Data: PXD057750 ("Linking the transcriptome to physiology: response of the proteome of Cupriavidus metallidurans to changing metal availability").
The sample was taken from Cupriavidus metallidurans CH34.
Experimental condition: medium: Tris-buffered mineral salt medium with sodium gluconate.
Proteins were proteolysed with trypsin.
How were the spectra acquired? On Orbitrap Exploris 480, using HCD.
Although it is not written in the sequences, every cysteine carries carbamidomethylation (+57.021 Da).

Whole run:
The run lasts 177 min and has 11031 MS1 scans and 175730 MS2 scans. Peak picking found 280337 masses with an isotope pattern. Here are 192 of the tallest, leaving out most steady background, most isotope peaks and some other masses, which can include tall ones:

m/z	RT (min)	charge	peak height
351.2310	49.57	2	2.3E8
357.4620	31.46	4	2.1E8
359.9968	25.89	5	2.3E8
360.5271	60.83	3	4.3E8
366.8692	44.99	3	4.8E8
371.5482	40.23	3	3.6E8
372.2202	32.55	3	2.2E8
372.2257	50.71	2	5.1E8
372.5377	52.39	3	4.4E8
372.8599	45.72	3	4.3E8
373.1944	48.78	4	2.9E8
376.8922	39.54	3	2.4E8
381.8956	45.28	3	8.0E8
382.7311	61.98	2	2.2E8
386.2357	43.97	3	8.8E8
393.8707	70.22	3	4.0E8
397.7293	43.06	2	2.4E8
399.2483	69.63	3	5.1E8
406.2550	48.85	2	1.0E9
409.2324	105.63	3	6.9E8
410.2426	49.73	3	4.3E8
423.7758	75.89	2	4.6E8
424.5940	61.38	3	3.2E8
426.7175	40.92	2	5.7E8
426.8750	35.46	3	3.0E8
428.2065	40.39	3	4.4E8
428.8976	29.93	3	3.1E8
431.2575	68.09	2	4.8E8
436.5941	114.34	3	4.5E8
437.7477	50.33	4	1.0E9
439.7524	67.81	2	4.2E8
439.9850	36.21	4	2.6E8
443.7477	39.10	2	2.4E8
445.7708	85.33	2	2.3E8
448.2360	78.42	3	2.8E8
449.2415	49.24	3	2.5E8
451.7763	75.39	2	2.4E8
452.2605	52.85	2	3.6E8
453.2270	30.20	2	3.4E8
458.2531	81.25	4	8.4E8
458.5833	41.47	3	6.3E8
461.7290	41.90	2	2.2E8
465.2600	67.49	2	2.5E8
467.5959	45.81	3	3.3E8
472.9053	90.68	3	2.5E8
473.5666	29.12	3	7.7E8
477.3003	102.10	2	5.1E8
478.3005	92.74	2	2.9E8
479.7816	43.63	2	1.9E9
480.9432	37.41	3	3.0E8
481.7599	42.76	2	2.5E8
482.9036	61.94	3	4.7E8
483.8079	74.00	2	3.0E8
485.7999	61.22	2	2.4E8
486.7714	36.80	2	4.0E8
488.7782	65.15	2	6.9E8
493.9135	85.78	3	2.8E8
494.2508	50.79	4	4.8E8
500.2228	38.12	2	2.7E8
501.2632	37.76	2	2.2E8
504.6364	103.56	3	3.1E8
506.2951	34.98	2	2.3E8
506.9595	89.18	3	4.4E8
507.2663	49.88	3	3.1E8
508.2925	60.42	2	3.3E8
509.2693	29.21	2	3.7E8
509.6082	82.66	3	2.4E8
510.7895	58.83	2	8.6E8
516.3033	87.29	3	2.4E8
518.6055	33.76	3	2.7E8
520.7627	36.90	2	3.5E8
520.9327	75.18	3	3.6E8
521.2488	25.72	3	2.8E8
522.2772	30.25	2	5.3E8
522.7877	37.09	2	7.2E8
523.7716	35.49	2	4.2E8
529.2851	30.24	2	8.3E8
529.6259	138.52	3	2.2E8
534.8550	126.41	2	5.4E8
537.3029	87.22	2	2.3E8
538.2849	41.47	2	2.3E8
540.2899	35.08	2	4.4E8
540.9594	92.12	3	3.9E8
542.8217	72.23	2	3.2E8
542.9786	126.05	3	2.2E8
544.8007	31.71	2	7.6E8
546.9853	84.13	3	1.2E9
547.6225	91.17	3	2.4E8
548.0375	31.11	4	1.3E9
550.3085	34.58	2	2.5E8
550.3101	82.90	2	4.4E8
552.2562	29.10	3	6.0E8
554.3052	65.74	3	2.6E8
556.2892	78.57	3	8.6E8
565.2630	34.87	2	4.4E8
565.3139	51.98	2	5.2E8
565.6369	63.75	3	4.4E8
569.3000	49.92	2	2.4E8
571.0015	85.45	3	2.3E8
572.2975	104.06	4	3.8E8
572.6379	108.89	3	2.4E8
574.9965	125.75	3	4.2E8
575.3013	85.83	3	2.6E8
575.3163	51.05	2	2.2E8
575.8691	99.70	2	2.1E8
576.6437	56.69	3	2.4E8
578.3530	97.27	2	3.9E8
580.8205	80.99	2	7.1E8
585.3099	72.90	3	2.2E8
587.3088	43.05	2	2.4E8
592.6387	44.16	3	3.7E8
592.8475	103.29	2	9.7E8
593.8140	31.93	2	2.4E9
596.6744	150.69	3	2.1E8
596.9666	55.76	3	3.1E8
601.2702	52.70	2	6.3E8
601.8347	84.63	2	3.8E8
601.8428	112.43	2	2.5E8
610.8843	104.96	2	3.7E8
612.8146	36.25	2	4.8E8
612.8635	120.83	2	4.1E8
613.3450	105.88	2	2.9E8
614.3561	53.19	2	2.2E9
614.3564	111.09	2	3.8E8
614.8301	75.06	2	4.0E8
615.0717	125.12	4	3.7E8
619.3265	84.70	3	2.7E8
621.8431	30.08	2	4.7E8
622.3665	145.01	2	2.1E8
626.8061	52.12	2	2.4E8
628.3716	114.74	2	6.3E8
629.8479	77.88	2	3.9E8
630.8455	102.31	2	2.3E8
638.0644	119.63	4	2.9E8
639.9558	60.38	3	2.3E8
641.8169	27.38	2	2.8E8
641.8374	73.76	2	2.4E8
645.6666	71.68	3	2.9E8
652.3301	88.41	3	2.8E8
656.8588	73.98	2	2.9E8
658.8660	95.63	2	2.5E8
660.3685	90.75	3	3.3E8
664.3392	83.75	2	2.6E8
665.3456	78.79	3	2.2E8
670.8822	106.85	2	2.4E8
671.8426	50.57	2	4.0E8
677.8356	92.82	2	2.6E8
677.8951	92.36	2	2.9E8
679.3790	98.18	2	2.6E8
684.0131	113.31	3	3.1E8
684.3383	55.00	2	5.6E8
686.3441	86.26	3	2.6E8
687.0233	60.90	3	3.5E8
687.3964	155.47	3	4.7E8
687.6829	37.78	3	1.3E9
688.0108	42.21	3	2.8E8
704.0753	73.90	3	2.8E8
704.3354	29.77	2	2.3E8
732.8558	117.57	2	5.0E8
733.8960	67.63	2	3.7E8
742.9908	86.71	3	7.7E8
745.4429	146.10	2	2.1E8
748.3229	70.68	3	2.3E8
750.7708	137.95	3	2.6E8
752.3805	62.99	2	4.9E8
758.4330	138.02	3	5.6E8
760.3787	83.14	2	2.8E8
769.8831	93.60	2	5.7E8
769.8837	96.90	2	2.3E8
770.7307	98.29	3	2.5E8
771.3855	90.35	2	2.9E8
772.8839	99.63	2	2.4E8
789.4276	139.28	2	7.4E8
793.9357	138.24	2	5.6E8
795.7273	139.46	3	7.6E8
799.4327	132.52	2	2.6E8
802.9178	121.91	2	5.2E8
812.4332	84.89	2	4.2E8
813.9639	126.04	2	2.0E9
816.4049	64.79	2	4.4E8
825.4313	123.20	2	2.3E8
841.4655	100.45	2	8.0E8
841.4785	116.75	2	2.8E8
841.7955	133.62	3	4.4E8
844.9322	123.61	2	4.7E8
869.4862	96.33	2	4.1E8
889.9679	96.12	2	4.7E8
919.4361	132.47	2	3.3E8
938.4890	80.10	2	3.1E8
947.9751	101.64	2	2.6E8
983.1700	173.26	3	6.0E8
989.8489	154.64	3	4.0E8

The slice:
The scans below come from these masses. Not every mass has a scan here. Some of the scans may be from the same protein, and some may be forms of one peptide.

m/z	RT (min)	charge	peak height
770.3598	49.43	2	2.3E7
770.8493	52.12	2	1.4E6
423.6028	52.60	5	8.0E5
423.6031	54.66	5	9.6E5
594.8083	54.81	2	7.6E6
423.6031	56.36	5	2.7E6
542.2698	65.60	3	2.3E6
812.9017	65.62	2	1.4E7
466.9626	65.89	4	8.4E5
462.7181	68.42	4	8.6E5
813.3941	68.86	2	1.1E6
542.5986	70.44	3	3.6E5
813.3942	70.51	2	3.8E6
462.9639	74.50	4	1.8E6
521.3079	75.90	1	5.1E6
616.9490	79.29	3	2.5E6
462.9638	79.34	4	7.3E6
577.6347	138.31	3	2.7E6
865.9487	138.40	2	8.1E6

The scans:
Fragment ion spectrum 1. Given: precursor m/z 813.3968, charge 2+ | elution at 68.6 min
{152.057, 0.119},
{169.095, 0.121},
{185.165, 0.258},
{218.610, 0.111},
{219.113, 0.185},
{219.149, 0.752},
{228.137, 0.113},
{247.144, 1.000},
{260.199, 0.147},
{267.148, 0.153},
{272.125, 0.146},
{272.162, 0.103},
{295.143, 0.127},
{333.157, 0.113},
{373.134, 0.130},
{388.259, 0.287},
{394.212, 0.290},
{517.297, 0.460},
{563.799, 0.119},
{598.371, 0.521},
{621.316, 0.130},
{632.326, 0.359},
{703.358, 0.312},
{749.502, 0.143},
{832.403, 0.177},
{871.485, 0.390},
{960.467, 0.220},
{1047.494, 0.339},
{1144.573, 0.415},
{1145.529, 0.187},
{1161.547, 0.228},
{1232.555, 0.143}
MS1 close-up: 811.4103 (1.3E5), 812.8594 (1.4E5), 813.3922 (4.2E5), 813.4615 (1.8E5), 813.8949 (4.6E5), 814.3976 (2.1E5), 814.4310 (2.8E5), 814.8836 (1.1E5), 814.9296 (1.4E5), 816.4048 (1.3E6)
Assignments: y2 at 260.199, y4 at 388.259, y5 at 517.297, y6 at 632.326, y7 at 703.358, y8 at 832.403, y10 at 960.467, y11 at 1047.494, y12 at 1161.547, y13 at 1232.555, b2 at 247.144, b3 at 394.212, a2 at 219.149, internal-FA at 219.113, internal-FF-CO at 267.148, internal-AEA at 272.125, internal-FF at 295.143, internal-FAN at 333.157, internal-AN(+0.98)EG at 373.134
Candidate: VFFANSGAEAN(+0.98)EGAIK
Reliability: near certain, 99%
Protein: Acetylornithine aminotransferase (argD, Q1LJE1)

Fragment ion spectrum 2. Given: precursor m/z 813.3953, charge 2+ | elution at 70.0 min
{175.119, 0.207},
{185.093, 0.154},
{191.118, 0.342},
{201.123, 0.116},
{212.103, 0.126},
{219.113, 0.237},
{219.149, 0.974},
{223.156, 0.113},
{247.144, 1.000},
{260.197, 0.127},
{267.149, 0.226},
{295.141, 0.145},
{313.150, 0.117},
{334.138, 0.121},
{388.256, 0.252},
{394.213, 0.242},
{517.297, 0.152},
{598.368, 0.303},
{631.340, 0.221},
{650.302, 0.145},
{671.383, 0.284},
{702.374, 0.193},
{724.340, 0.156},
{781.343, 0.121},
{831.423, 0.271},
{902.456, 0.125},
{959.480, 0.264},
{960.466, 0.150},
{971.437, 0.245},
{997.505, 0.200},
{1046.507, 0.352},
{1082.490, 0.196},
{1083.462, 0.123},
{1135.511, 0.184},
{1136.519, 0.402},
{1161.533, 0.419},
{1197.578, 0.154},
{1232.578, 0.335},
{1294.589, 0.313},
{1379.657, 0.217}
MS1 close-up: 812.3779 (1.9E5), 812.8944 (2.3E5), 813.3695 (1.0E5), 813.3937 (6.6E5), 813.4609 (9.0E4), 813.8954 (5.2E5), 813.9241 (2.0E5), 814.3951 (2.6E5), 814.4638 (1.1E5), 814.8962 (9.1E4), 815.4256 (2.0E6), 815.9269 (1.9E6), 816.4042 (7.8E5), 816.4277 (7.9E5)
The same precursor as scan 1. A modification may sit on another residue here, which would move the fragments between the two sites. The peaks in common include that scan's b2, b3, y2, y4, y5, y12 and y13.
Assignments: y2 at 260.197, y4 at 388.256, y5 at 517.297, y6 at 631.340, y7 at 702.374, y8 at 831.423, y9 at 902.456, y10 at 959.480, y11 at 1046.507, y12 at 1161.533, y13 at 1232.578, y14 at 1379.657, b2 at 247.144, b3 at 394.213, a2 at 219.149, internal-FA-CO at 191.118, internal-FA at 219.113, internal-FAN(+0.98) at 334.138
Candidate: VFFAN(+0.98)SGAEANEGAIK
Reliability: near certain, 99%
Protein: Acetylornithine aminotransferase (argD, Q1LJE1)

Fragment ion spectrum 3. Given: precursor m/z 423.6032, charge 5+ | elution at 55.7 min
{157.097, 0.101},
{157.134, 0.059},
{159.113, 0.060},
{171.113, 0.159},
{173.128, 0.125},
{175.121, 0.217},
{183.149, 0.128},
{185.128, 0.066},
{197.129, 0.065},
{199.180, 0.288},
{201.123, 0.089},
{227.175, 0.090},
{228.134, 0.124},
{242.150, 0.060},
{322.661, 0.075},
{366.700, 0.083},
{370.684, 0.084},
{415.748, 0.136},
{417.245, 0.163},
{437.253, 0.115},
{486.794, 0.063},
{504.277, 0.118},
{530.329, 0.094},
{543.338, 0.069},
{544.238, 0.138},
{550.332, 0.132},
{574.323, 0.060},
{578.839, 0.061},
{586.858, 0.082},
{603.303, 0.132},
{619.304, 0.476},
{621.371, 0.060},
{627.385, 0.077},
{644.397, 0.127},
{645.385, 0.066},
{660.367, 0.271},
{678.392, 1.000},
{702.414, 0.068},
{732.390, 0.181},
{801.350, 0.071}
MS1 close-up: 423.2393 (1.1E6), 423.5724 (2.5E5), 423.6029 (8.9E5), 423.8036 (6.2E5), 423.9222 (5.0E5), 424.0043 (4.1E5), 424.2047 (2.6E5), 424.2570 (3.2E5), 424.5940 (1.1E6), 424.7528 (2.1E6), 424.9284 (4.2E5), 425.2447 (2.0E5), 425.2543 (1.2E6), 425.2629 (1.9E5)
Assignments: y1 at 175.121, y5 at 603.303, y6^2 at 370.684, y9^2 at 544.238, b7 at 801.350
Candidate: HKN(+0.98)GAYEIITMDHSFHGR
Reliability: toss-up, 55%
Other contenders: other (toss-up, 45%)
Protein: Acetylornithine aminotransferase (argD, Q1LJE1), if the peptide is right

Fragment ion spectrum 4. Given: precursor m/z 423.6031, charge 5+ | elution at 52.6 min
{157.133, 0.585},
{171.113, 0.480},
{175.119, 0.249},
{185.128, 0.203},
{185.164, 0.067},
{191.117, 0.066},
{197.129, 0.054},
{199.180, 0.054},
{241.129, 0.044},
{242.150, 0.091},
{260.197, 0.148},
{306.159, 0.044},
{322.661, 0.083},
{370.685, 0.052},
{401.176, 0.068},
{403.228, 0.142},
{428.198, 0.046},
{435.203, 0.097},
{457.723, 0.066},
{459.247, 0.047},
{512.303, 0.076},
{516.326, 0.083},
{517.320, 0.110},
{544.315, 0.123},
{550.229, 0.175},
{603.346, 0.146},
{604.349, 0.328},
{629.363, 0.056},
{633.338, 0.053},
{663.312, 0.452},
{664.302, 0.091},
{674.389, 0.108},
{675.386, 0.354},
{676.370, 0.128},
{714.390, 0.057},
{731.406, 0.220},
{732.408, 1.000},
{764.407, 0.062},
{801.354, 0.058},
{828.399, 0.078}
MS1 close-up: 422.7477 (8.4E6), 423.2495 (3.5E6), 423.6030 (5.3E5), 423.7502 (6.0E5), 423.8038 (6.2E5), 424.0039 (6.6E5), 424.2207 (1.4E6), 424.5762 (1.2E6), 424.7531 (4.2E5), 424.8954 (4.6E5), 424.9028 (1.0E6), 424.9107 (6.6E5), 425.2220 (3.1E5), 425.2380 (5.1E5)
Assignments: y1 at 175.119, y6^2 at 370.685, y7^2 at 428.198, b7 at 801.354, b7^2 at 401.176, b8^2 at 457.723
Candidate: HKN(+0.98)GAYEIITMDHSFHGR
Reliability: long shot, 35%
Other contenders: other (likely, 65%)
Protein: Acetylornithine aminotransferase (argD, Q1LJE1), if the peptide is right

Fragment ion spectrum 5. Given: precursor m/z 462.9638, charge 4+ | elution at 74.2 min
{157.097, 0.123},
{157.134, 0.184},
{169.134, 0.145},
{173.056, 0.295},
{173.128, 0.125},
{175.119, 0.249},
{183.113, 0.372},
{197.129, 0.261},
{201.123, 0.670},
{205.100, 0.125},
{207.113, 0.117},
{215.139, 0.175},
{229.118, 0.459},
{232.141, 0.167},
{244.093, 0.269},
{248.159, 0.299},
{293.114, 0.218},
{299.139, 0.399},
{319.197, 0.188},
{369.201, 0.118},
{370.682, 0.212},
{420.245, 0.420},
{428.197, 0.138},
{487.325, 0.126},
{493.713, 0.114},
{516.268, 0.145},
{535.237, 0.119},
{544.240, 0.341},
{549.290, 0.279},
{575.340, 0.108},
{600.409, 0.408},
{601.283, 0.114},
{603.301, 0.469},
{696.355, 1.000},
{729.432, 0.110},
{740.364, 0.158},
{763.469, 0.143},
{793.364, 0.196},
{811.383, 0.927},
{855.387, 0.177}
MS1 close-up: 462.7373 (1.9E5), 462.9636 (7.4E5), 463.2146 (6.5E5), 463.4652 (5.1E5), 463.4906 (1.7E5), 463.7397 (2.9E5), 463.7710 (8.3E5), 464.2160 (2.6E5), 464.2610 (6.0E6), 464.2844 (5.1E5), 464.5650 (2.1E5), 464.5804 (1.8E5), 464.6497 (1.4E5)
Assignments: y1 at 175.119, y2 at 232.141, y3 at 369.201, y4 at 516.268, y5 at 603.301, y6 at 740.364, y6^2 at 370.682, y7 at 855.387, y7^2 at 428.197, y8^2 at 493.713, y9^2 at 544.240, b2 at 173.056, b3 at 244.093, y9-H2O^2 at 535.237
Candidate: N(+0.98)GAYEIITMDHSFHGR
Reliability: near certain, 98%
Protein: Acetylornithine aminotransferase (argD, Q1LJE1)

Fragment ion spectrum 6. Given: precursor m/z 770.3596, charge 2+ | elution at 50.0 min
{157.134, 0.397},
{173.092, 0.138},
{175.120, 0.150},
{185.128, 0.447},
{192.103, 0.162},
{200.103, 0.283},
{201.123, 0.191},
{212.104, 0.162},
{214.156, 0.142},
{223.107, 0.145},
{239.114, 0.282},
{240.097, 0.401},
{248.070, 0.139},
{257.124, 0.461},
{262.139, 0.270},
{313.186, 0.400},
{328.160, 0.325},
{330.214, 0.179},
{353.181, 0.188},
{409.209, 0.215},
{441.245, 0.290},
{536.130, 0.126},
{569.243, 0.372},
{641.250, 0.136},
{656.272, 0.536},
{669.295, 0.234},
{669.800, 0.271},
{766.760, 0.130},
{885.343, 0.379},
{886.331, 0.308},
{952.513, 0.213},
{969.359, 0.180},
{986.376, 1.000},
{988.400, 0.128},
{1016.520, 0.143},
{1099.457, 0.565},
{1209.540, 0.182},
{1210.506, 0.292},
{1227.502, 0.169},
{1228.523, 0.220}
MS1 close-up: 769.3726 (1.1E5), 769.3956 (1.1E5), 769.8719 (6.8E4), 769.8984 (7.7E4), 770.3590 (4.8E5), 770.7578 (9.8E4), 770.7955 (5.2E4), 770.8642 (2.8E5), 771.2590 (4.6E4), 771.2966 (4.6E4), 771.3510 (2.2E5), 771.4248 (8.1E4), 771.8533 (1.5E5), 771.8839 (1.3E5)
Assignments: y2 at 262.139, y3 at 409.209, y4 at 569.243, y5 at 656.272, y7 at 885.343, y8 at 986.376, y9 at 1099.457, b2 at 185.128, b3 at 313.186, b4 at 441.245, y8-NH3 at 969.359, y10-H2O at 1209.540, y10-NH3 at 1210.506, y11-H2O^2 at 669.295, a2 at 157.134, internal-AQ at 200.103, internal-SC at 248.070, internal-QQ at 257.124, internal-AQQ at 328.160, y11-H2O^2 13C at 669.800
Candidate: LAQQLTDNSCFDK
Reliability: near certain, 99%
Protein: Acetylornithine aminotransferase (argD, Q1LJE1)

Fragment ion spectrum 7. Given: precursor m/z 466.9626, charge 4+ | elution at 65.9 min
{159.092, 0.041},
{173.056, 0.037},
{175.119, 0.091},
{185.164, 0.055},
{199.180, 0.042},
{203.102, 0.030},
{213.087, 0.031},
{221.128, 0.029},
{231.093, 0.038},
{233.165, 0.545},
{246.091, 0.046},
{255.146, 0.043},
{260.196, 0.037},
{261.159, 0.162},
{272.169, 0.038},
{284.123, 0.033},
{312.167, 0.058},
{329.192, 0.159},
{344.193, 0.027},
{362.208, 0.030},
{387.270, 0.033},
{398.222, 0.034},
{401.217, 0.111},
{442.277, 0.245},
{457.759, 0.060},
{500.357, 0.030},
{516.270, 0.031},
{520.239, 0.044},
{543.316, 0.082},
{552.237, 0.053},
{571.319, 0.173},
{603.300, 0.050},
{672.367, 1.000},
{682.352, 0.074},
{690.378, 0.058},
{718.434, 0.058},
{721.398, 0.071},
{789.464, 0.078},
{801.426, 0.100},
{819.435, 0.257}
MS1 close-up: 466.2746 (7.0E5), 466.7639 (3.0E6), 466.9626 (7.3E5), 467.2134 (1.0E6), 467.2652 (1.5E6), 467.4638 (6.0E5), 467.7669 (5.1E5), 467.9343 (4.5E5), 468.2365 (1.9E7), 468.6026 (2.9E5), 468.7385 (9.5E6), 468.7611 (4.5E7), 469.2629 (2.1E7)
Against scan 5, this peptide measures about 16.00 Da heavier. Shared peaks include scan 5's b2, y1, y4 and y5. Moved by the same mass, divided by the ion's charge: that scan's y9^2 to 552.237.
Assignments: y1 at 175.119, y4 at 516.270, y5 at 603.300, y9^2 at 552.237, b2 at 173.056, y9-CH4SO^2 at 520.239
Candidate: N(+0.98)GAYEIITM(+15.99)DHSFHGR
Reliability: likely, 70%
Other contenders: other (long shot, 30%)
Protein: Acetylornithine aminotransferase (argD, Q1LJE1), if the peptide is right

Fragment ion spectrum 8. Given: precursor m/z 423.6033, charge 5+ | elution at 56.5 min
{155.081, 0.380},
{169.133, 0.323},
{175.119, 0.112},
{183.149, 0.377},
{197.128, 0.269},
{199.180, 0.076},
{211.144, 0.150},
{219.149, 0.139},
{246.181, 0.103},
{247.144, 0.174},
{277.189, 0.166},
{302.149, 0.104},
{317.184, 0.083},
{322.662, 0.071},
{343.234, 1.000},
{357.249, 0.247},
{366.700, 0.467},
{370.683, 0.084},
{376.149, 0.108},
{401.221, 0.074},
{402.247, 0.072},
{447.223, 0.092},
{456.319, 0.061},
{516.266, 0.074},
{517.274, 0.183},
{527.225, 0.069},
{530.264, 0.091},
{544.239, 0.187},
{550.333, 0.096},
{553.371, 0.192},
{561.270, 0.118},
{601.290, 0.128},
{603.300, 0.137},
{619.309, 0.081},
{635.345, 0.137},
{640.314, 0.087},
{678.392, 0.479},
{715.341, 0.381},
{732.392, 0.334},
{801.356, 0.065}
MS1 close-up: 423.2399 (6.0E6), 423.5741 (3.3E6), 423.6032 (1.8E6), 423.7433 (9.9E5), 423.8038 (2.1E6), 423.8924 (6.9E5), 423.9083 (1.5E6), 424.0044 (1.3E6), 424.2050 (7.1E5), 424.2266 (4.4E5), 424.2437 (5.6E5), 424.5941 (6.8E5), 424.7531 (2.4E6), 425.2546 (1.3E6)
Assignments: y1 at 175.119, y4 at 516.266, y5 at 603.300, y5^2 at 302.149, y6^2 at 370.683, y9^2 at 544.239, b7 at 801.356
Candidate: HKN(+0.98)GAYEIITMDHSFHGR
Reliability: toss-up, 45%
Other contenders: other (toss-up, 55%)
Protein: Acetylornithine aminotransferase (argD, Q1LJE1), if the peptide is right

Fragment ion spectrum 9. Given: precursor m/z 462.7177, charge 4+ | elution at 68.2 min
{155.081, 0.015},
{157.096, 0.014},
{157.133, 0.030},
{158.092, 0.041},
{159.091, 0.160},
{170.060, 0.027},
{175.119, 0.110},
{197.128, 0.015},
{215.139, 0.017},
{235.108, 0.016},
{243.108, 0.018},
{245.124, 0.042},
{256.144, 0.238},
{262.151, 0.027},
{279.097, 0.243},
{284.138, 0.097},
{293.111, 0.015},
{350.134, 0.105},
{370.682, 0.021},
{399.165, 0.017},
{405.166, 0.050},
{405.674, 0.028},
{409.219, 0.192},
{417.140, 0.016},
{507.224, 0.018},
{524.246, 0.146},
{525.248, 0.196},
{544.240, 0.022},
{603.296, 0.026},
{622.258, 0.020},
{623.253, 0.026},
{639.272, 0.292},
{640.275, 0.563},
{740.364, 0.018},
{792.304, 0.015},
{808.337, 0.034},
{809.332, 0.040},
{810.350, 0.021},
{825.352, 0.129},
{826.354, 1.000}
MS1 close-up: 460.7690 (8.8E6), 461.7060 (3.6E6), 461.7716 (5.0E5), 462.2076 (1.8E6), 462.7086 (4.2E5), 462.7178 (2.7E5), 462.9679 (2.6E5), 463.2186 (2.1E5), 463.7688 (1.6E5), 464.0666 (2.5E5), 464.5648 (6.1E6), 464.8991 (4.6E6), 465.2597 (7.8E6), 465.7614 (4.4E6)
Against scan 5, this peptide measures about 0.98 Da lighter. Recurring here: scan 5's y1, y5, y6, y6^2 and y9^2. Shifted by that mass: that scan's b3 to 243.108.
Assignments: y1 at 175.119, y5 at 603.296, y6 at 740.364, y6^2 at 370.682, y9^2 at 544.240, b3 at 243.108, y1-NH3 at 158.092
Candidate: NGAYEIITMDHSFHGR
Reliability: very likely, 90%
Protein: Acetylornithine aminotransferase (argD, Q1LJE1)

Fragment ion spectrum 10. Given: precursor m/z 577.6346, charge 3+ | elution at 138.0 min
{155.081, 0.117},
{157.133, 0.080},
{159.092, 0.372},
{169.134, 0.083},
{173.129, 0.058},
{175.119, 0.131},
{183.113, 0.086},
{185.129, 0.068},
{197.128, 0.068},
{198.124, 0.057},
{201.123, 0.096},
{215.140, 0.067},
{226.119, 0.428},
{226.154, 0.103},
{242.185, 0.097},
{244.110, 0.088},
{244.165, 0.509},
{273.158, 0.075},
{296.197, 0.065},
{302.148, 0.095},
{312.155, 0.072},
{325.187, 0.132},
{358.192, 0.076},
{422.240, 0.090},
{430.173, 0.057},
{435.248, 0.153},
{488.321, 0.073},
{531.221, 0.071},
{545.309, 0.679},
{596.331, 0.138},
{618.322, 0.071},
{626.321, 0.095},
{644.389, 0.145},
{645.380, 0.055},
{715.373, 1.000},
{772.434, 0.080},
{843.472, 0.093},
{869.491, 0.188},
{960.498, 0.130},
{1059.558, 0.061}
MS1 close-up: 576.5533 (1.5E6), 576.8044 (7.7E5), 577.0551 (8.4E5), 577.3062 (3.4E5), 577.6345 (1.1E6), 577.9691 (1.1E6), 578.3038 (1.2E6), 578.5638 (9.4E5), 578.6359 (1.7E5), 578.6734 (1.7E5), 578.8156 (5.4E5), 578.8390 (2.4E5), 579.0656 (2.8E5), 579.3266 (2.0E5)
Assignments: y2 at 244.165, y5 at 545.309, y5^2 at 273.158, y7 at 772.434, y8 at 869.491, y8^2 at 435.248, b4 at 430.173, b5 at 531.221, y2-H2O at 226.154, internal-PGF at 302.148, internal-PQV at 325.187, internal-PQVP at 422.240, imm(W) at 159.092
Candidate: AGWDTIFAPQVPGFPK
Reliability: very likely, 90%
Protein: Acetylornithine aminotransferase (argD, Q1LJE1)

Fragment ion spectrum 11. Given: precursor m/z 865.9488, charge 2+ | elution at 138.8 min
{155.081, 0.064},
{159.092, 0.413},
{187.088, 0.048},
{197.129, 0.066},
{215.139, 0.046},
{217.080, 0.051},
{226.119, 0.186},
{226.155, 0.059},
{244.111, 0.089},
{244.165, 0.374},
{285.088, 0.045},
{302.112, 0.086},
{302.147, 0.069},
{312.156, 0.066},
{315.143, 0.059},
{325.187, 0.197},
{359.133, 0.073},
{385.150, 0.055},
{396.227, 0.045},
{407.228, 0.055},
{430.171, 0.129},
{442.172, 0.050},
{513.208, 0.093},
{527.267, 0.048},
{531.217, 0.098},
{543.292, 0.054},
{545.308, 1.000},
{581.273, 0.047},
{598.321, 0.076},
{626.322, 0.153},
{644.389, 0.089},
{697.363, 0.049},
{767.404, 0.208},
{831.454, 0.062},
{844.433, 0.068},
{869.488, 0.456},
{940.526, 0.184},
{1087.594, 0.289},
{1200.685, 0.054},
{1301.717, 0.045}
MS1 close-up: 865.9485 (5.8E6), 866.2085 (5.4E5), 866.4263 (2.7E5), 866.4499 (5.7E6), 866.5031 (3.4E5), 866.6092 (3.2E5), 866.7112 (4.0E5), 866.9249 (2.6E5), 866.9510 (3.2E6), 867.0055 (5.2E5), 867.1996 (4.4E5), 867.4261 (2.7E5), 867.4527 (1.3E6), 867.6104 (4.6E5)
The same neutral mass as scan 10, in a different charge state. Recurring here: scan 10's b4, b5, y2, y5 and y8.
Assignments: y2 at 244.165, y5 at 545.308, y6 at 644.389, y8 at 869.488, y9 at 940.526, y10 at 1087.594, y11 at 1200.685, y12 at 1301.717, b3 at 315.143, b4 at 430.171, b5 at 531.217, y2-H2O at 226.155, b5-H2O at 513.208, internal-PG at 155.081, internal-VP at 197.129, internal-TI at 215.139, internal-DT at 217.080, internal-PQ at 226.119, internal-WD at 302.112, internal-PQV at 325.187, internal-GWD at 359.133, internal-APQV at 396.227, imm(W) at 159.092
Candidate: AGWDTIFAPQVPGFPK
Reliability: near certain, 99%
Protein: Acetylornithine aminotransferase (argD, Q1LJE1)

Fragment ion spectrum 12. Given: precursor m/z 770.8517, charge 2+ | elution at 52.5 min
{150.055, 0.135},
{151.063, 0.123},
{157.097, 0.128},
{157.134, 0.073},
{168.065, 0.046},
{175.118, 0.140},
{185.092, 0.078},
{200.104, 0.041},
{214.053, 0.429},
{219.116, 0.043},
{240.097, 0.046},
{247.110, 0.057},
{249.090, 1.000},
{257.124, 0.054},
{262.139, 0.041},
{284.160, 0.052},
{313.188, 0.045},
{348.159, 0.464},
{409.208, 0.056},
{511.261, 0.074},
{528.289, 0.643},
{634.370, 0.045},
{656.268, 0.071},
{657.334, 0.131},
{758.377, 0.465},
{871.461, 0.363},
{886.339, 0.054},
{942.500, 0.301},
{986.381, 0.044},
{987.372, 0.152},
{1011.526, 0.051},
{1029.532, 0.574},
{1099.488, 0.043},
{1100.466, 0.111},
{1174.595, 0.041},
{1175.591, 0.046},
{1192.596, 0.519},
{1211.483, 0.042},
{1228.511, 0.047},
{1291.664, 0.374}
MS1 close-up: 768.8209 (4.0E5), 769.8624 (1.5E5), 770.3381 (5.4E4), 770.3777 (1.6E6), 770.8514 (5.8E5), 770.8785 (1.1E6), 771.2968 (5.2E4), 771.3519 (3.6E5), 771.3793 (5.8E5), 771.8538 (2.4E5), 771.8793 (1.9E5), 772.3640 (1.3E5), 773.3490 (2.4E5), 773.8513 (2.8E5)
Compared with scan 6, the neutral mass is about 0.98 Da heavier. Shared peaks include that scan's b3, y2, y3 and y5. Moved by the same mass: scan 6's y7 to 886.339, y8 to 987.372, y9 to 1100.466.
Assignments: y2 at 262.139, y3 at 409.208, y5 at 656.268, y7 at 886.339, y8 at 987.372, y9 at 1100.466, y10 at 1228.511, b3 at 313.188, y10-NH3 at 1211.483, a2 at 157.134
Candidate: LAQQLTDN(+0.98)SCFDK
Reliability: very likely, 85%
Other contenders: other (long shot, 15%)
Protein: Acetylornithine aminotransferase (argD, Q1LJE1)

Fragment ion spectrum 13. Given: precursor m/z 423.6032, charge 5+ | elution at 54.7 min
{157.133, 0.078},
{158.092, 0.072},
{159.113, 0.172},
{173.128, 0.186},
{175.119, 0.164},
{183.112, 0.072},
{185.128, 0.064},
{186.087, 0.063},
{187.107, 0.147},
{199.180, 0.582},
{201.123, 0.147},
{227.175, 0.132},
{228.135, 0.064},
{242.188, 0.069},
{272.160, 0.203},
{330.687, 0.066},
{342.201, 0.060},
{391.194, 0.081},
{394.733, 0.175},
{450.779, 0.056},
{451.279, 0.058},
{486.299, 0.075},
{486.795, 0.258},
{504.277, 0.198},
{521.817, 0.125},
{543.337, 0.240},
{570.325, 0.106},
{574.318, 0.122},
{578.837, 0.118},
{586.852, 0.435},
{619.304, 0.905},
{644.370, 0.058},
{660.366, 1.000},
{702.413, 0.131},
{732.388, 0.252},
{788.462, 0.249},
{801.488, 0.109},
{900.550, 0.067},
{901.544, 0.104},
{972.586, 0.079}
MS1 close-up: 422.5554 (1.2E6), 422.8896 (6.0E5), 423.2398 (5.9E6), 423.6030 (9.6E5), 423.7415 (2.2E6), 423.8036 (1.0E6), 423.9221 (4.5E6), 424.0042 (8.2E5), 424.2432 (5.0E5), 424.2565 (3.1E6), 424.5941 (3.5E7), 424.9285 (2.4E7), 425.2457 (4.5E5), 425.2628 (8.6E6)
Assignments: no assignments
Candidate: no confident match

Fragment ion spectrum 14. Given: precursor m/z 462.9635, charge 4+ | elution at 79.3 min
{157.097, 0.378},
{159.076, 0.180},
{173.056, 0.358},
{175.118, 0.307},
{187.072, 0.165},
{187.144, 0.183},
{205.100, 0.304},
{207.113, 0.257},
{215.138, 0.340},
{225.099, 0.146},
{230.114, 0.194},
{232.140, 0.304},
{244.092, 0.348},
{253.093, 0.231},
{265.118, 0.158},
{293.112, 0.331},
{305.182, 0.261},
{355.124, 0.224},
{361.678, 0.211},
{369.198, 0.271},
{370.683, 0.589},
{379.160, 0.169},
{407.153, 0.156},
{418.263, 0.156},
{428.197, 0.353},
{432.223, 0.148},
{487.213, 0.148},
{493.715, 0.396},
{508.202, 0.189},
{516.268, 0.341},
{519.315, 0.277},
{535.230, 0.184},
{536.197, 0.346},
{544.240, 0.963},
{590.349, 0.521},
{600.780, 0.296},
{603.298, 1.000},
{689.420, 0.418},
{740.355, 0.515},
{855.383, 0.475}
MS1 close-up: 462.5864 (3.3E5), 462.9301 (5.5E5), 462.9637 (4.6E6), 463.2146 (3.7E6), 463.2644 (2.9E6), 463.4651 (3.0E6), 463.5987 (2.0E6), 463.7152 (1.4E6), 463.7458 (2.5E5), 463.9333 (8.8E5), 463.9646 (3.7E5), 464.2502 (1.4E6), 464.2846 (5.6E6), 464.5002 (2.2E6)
Same precursor as scan 5, but 5 min later. Recurring here: that scan's y4, y5, y6, y6^2, y7, y7^2, y8^2 and y9^2.
Assignments: y1 at 175.118, y2 at 232.140, y3 at 369.198, y4 at 516.268, y5 at 603.298, y6 at 740.355, y6^2 at 370.683, y7 at 855.383, y7^2 at 428.197, y8^2 at 493.715, y9^2 at 544.240, y10^2 at 600.780, b2 at 173.056, b3 at 244.092, b4 at 407.153, b5 at 536.197, y6-H2O^2 at 361.678, y9-H2O^2 at 535.230, a4 at 379.160, a5 at 508.202, internal-IT-CO at 187.144, internal-IT at 215.138, internal-HS at 225.099, internal-DH at 253.093, internal-YE-CO at 265.118, internal-YE at 293.112
Candidate: N(+0.98)GAYEIITMDHSFHGR
Reliability: near certain, 98%
Protein: Acetylornithine aminotransferase (argD, Q1LJE1)

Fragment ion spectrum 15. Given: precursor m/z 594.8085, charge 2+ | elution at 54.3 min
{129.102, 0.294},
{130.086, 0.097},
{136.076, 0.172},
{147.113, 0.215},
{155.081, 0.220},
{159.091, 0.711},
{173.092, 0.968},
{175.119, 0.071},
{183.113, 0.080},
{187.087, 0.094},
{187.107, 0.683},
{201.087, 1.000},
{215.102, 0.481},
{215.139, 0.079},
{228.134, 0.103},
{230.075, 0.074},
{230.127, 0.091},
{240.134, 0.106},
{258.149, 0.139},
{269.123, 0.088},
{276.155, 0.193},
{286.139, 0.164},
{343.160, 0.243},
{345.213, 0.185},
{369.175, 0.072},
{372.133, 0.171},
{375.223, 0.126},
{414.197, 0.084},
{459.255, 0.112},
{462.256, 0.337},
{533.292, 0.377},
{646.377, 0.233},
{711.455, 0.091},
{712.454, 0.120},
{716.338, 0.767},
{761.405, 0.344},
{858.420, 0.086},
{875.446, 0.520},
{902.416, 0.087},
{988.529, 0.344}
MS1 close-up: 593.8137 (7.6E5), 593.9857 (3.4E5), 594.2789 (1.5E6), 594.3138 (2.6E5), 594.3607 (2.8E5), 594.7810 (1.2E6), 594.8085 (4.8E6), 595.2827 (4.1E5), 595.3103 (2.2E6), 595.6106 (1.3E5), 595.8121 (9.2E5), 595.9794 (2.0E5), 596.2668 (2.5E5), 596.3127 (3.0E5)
Assignments: y1 at 147.113, y2 at 276.155, y3 at 375.223, y4 at 462.256, y5 at 533.292, y6 at 646.377, y7 at 761.405, y8 at 875.446, y9 at 988.529, b2 at 201.087, y1-H2O at 129.102, y1-NH3 at 130.086, y8-NH3 at 858.420, a2 at 173.092, internal-SV at 187.107, internal-LN at 228.134, internal-ND at 230.075, internal-LND at 343.160, internal-NDLA at 414.197
Candidate: AELNDLASVEK
Reliability: near certain, 99%
Protein: Acetylornithine aminotransferase (argD, Q1LJE1)
Further peaks fit a co-eluting peptide: DVAWPCNPTK (2+), giving b2 at 215.102, b3 at 286.139, y3 at 345.213, y4 at 459.255, y6 at 716.338, y7 at 902.416

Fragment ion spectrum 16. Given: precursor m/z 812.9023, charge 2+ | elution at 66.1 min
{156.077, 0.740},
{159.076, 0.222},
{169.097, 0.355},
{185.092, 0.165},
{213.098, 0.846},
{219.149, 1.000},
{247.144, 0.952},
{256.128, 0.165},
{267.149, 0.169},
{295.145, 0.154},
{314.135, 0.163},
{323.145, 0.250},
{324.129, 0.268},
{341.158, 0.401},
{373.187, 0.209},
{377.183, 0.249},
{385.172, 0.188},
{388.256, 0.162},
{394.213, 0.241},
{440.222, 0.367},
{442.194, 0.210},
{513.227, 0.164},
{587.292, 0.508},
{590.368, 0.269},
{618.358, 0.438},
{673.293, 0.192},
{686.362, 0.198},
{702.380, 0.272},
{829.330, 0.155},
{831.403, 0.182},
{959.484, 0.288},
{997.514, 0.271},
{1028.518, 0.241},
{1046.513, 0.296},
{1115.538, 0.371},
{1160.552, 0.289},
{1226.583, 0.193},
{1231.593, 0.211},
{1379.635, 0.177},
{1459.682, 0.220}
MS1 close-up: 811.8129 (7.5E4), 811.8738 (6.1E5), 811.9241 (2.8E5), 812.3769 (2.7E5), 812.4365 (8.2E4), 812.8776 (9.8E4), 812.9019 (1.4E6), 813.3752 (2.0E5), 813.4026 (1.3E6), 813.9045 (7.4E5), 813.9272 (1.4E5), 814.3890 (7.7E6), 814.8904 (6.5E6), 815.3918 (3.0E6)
Against scan 2, the neutral mass is about 0.99 Da lighter. Recurring here: that scan's b2, b3, y4, y7, y10 and y11. Shifted by that mass: scan 2's y12 to 1160.552, y13 to 1231.593.
Assignments: y4 at 388.256, y7 at 702.380, y10 at 959.484, y11 at 1046.513, y12 at 1160.552, y13 at 1231.593, b2 at 247.144, b3 at 394.213, a2 at 219.149
Candidate: VFFANSGAEANEGAIK
Reliability: very likely, 90%
Protein: Acetylornithine aminotransferase (argD, Q1LJE1)

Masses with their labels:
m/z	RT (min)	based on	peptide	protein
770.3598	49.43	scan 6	LAQQLTDNSCFDK	argD
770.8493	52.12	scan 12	LAQQLTDN(+0.98)SCFDK	argD
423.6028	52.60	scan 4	HKN(+0.98)GAYEIITMDHSFHGR (only a guess)	argD, if the peptide is right
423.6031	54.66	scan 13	unknown	-
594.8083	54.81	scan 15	AELNDLASVEK	argD
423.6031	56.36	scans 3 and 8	HKN(+0.98)GAYEIITMDHSFHGR (uncertain)	argD, if the peptide is right
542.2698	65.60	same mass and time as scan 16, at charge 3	VFFANSGAEANEGAIK	argD
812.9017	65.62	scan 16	VFFANSGAEANEGAIK	argD
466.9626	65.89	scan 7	N(+0.98)GAYEIITM(+15.99)DHSFHGR (uncertain)	argD, if the peptide is right
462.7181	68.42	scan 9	NGAYEIITMDHSFHGR	argD
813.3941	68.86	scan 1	VFFANSGAEAN(+0.98)EGAIK	argD
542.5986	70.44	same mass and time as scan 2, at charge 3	VFFAN(+0.98)SGAEANEGAIK	argD
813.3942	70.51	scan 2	VFFAN(+0.98)SGAEANEGAIK	argD
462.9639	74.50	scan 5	N(+0.98)GAYEIITMDHSFHGR	argD
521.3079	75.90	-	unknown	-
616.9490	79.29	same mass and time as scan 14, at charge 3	N(+0.98)GAYEIITMDHSFHGR	argD
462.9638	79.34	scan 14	N(+0.98)GAYEIITMDHSFHGR	argD
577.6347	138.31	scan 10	AGWDTIFAPQVPGFPK	argD
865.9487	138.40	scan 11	AGWDTIFAPQVPGFPK	argD

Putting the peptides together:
- Scans 1, 2, 5, 6, 9, 10, 11, 12, 14, 15 and 16: 5 peptides of Acetylornithine aminotransferase (argD, Q1LJE1). These scans cover residues 83-111, 122-137 and 148-174 of its 395 residues. Scans 3, 4, 7 and 8 may belong here too.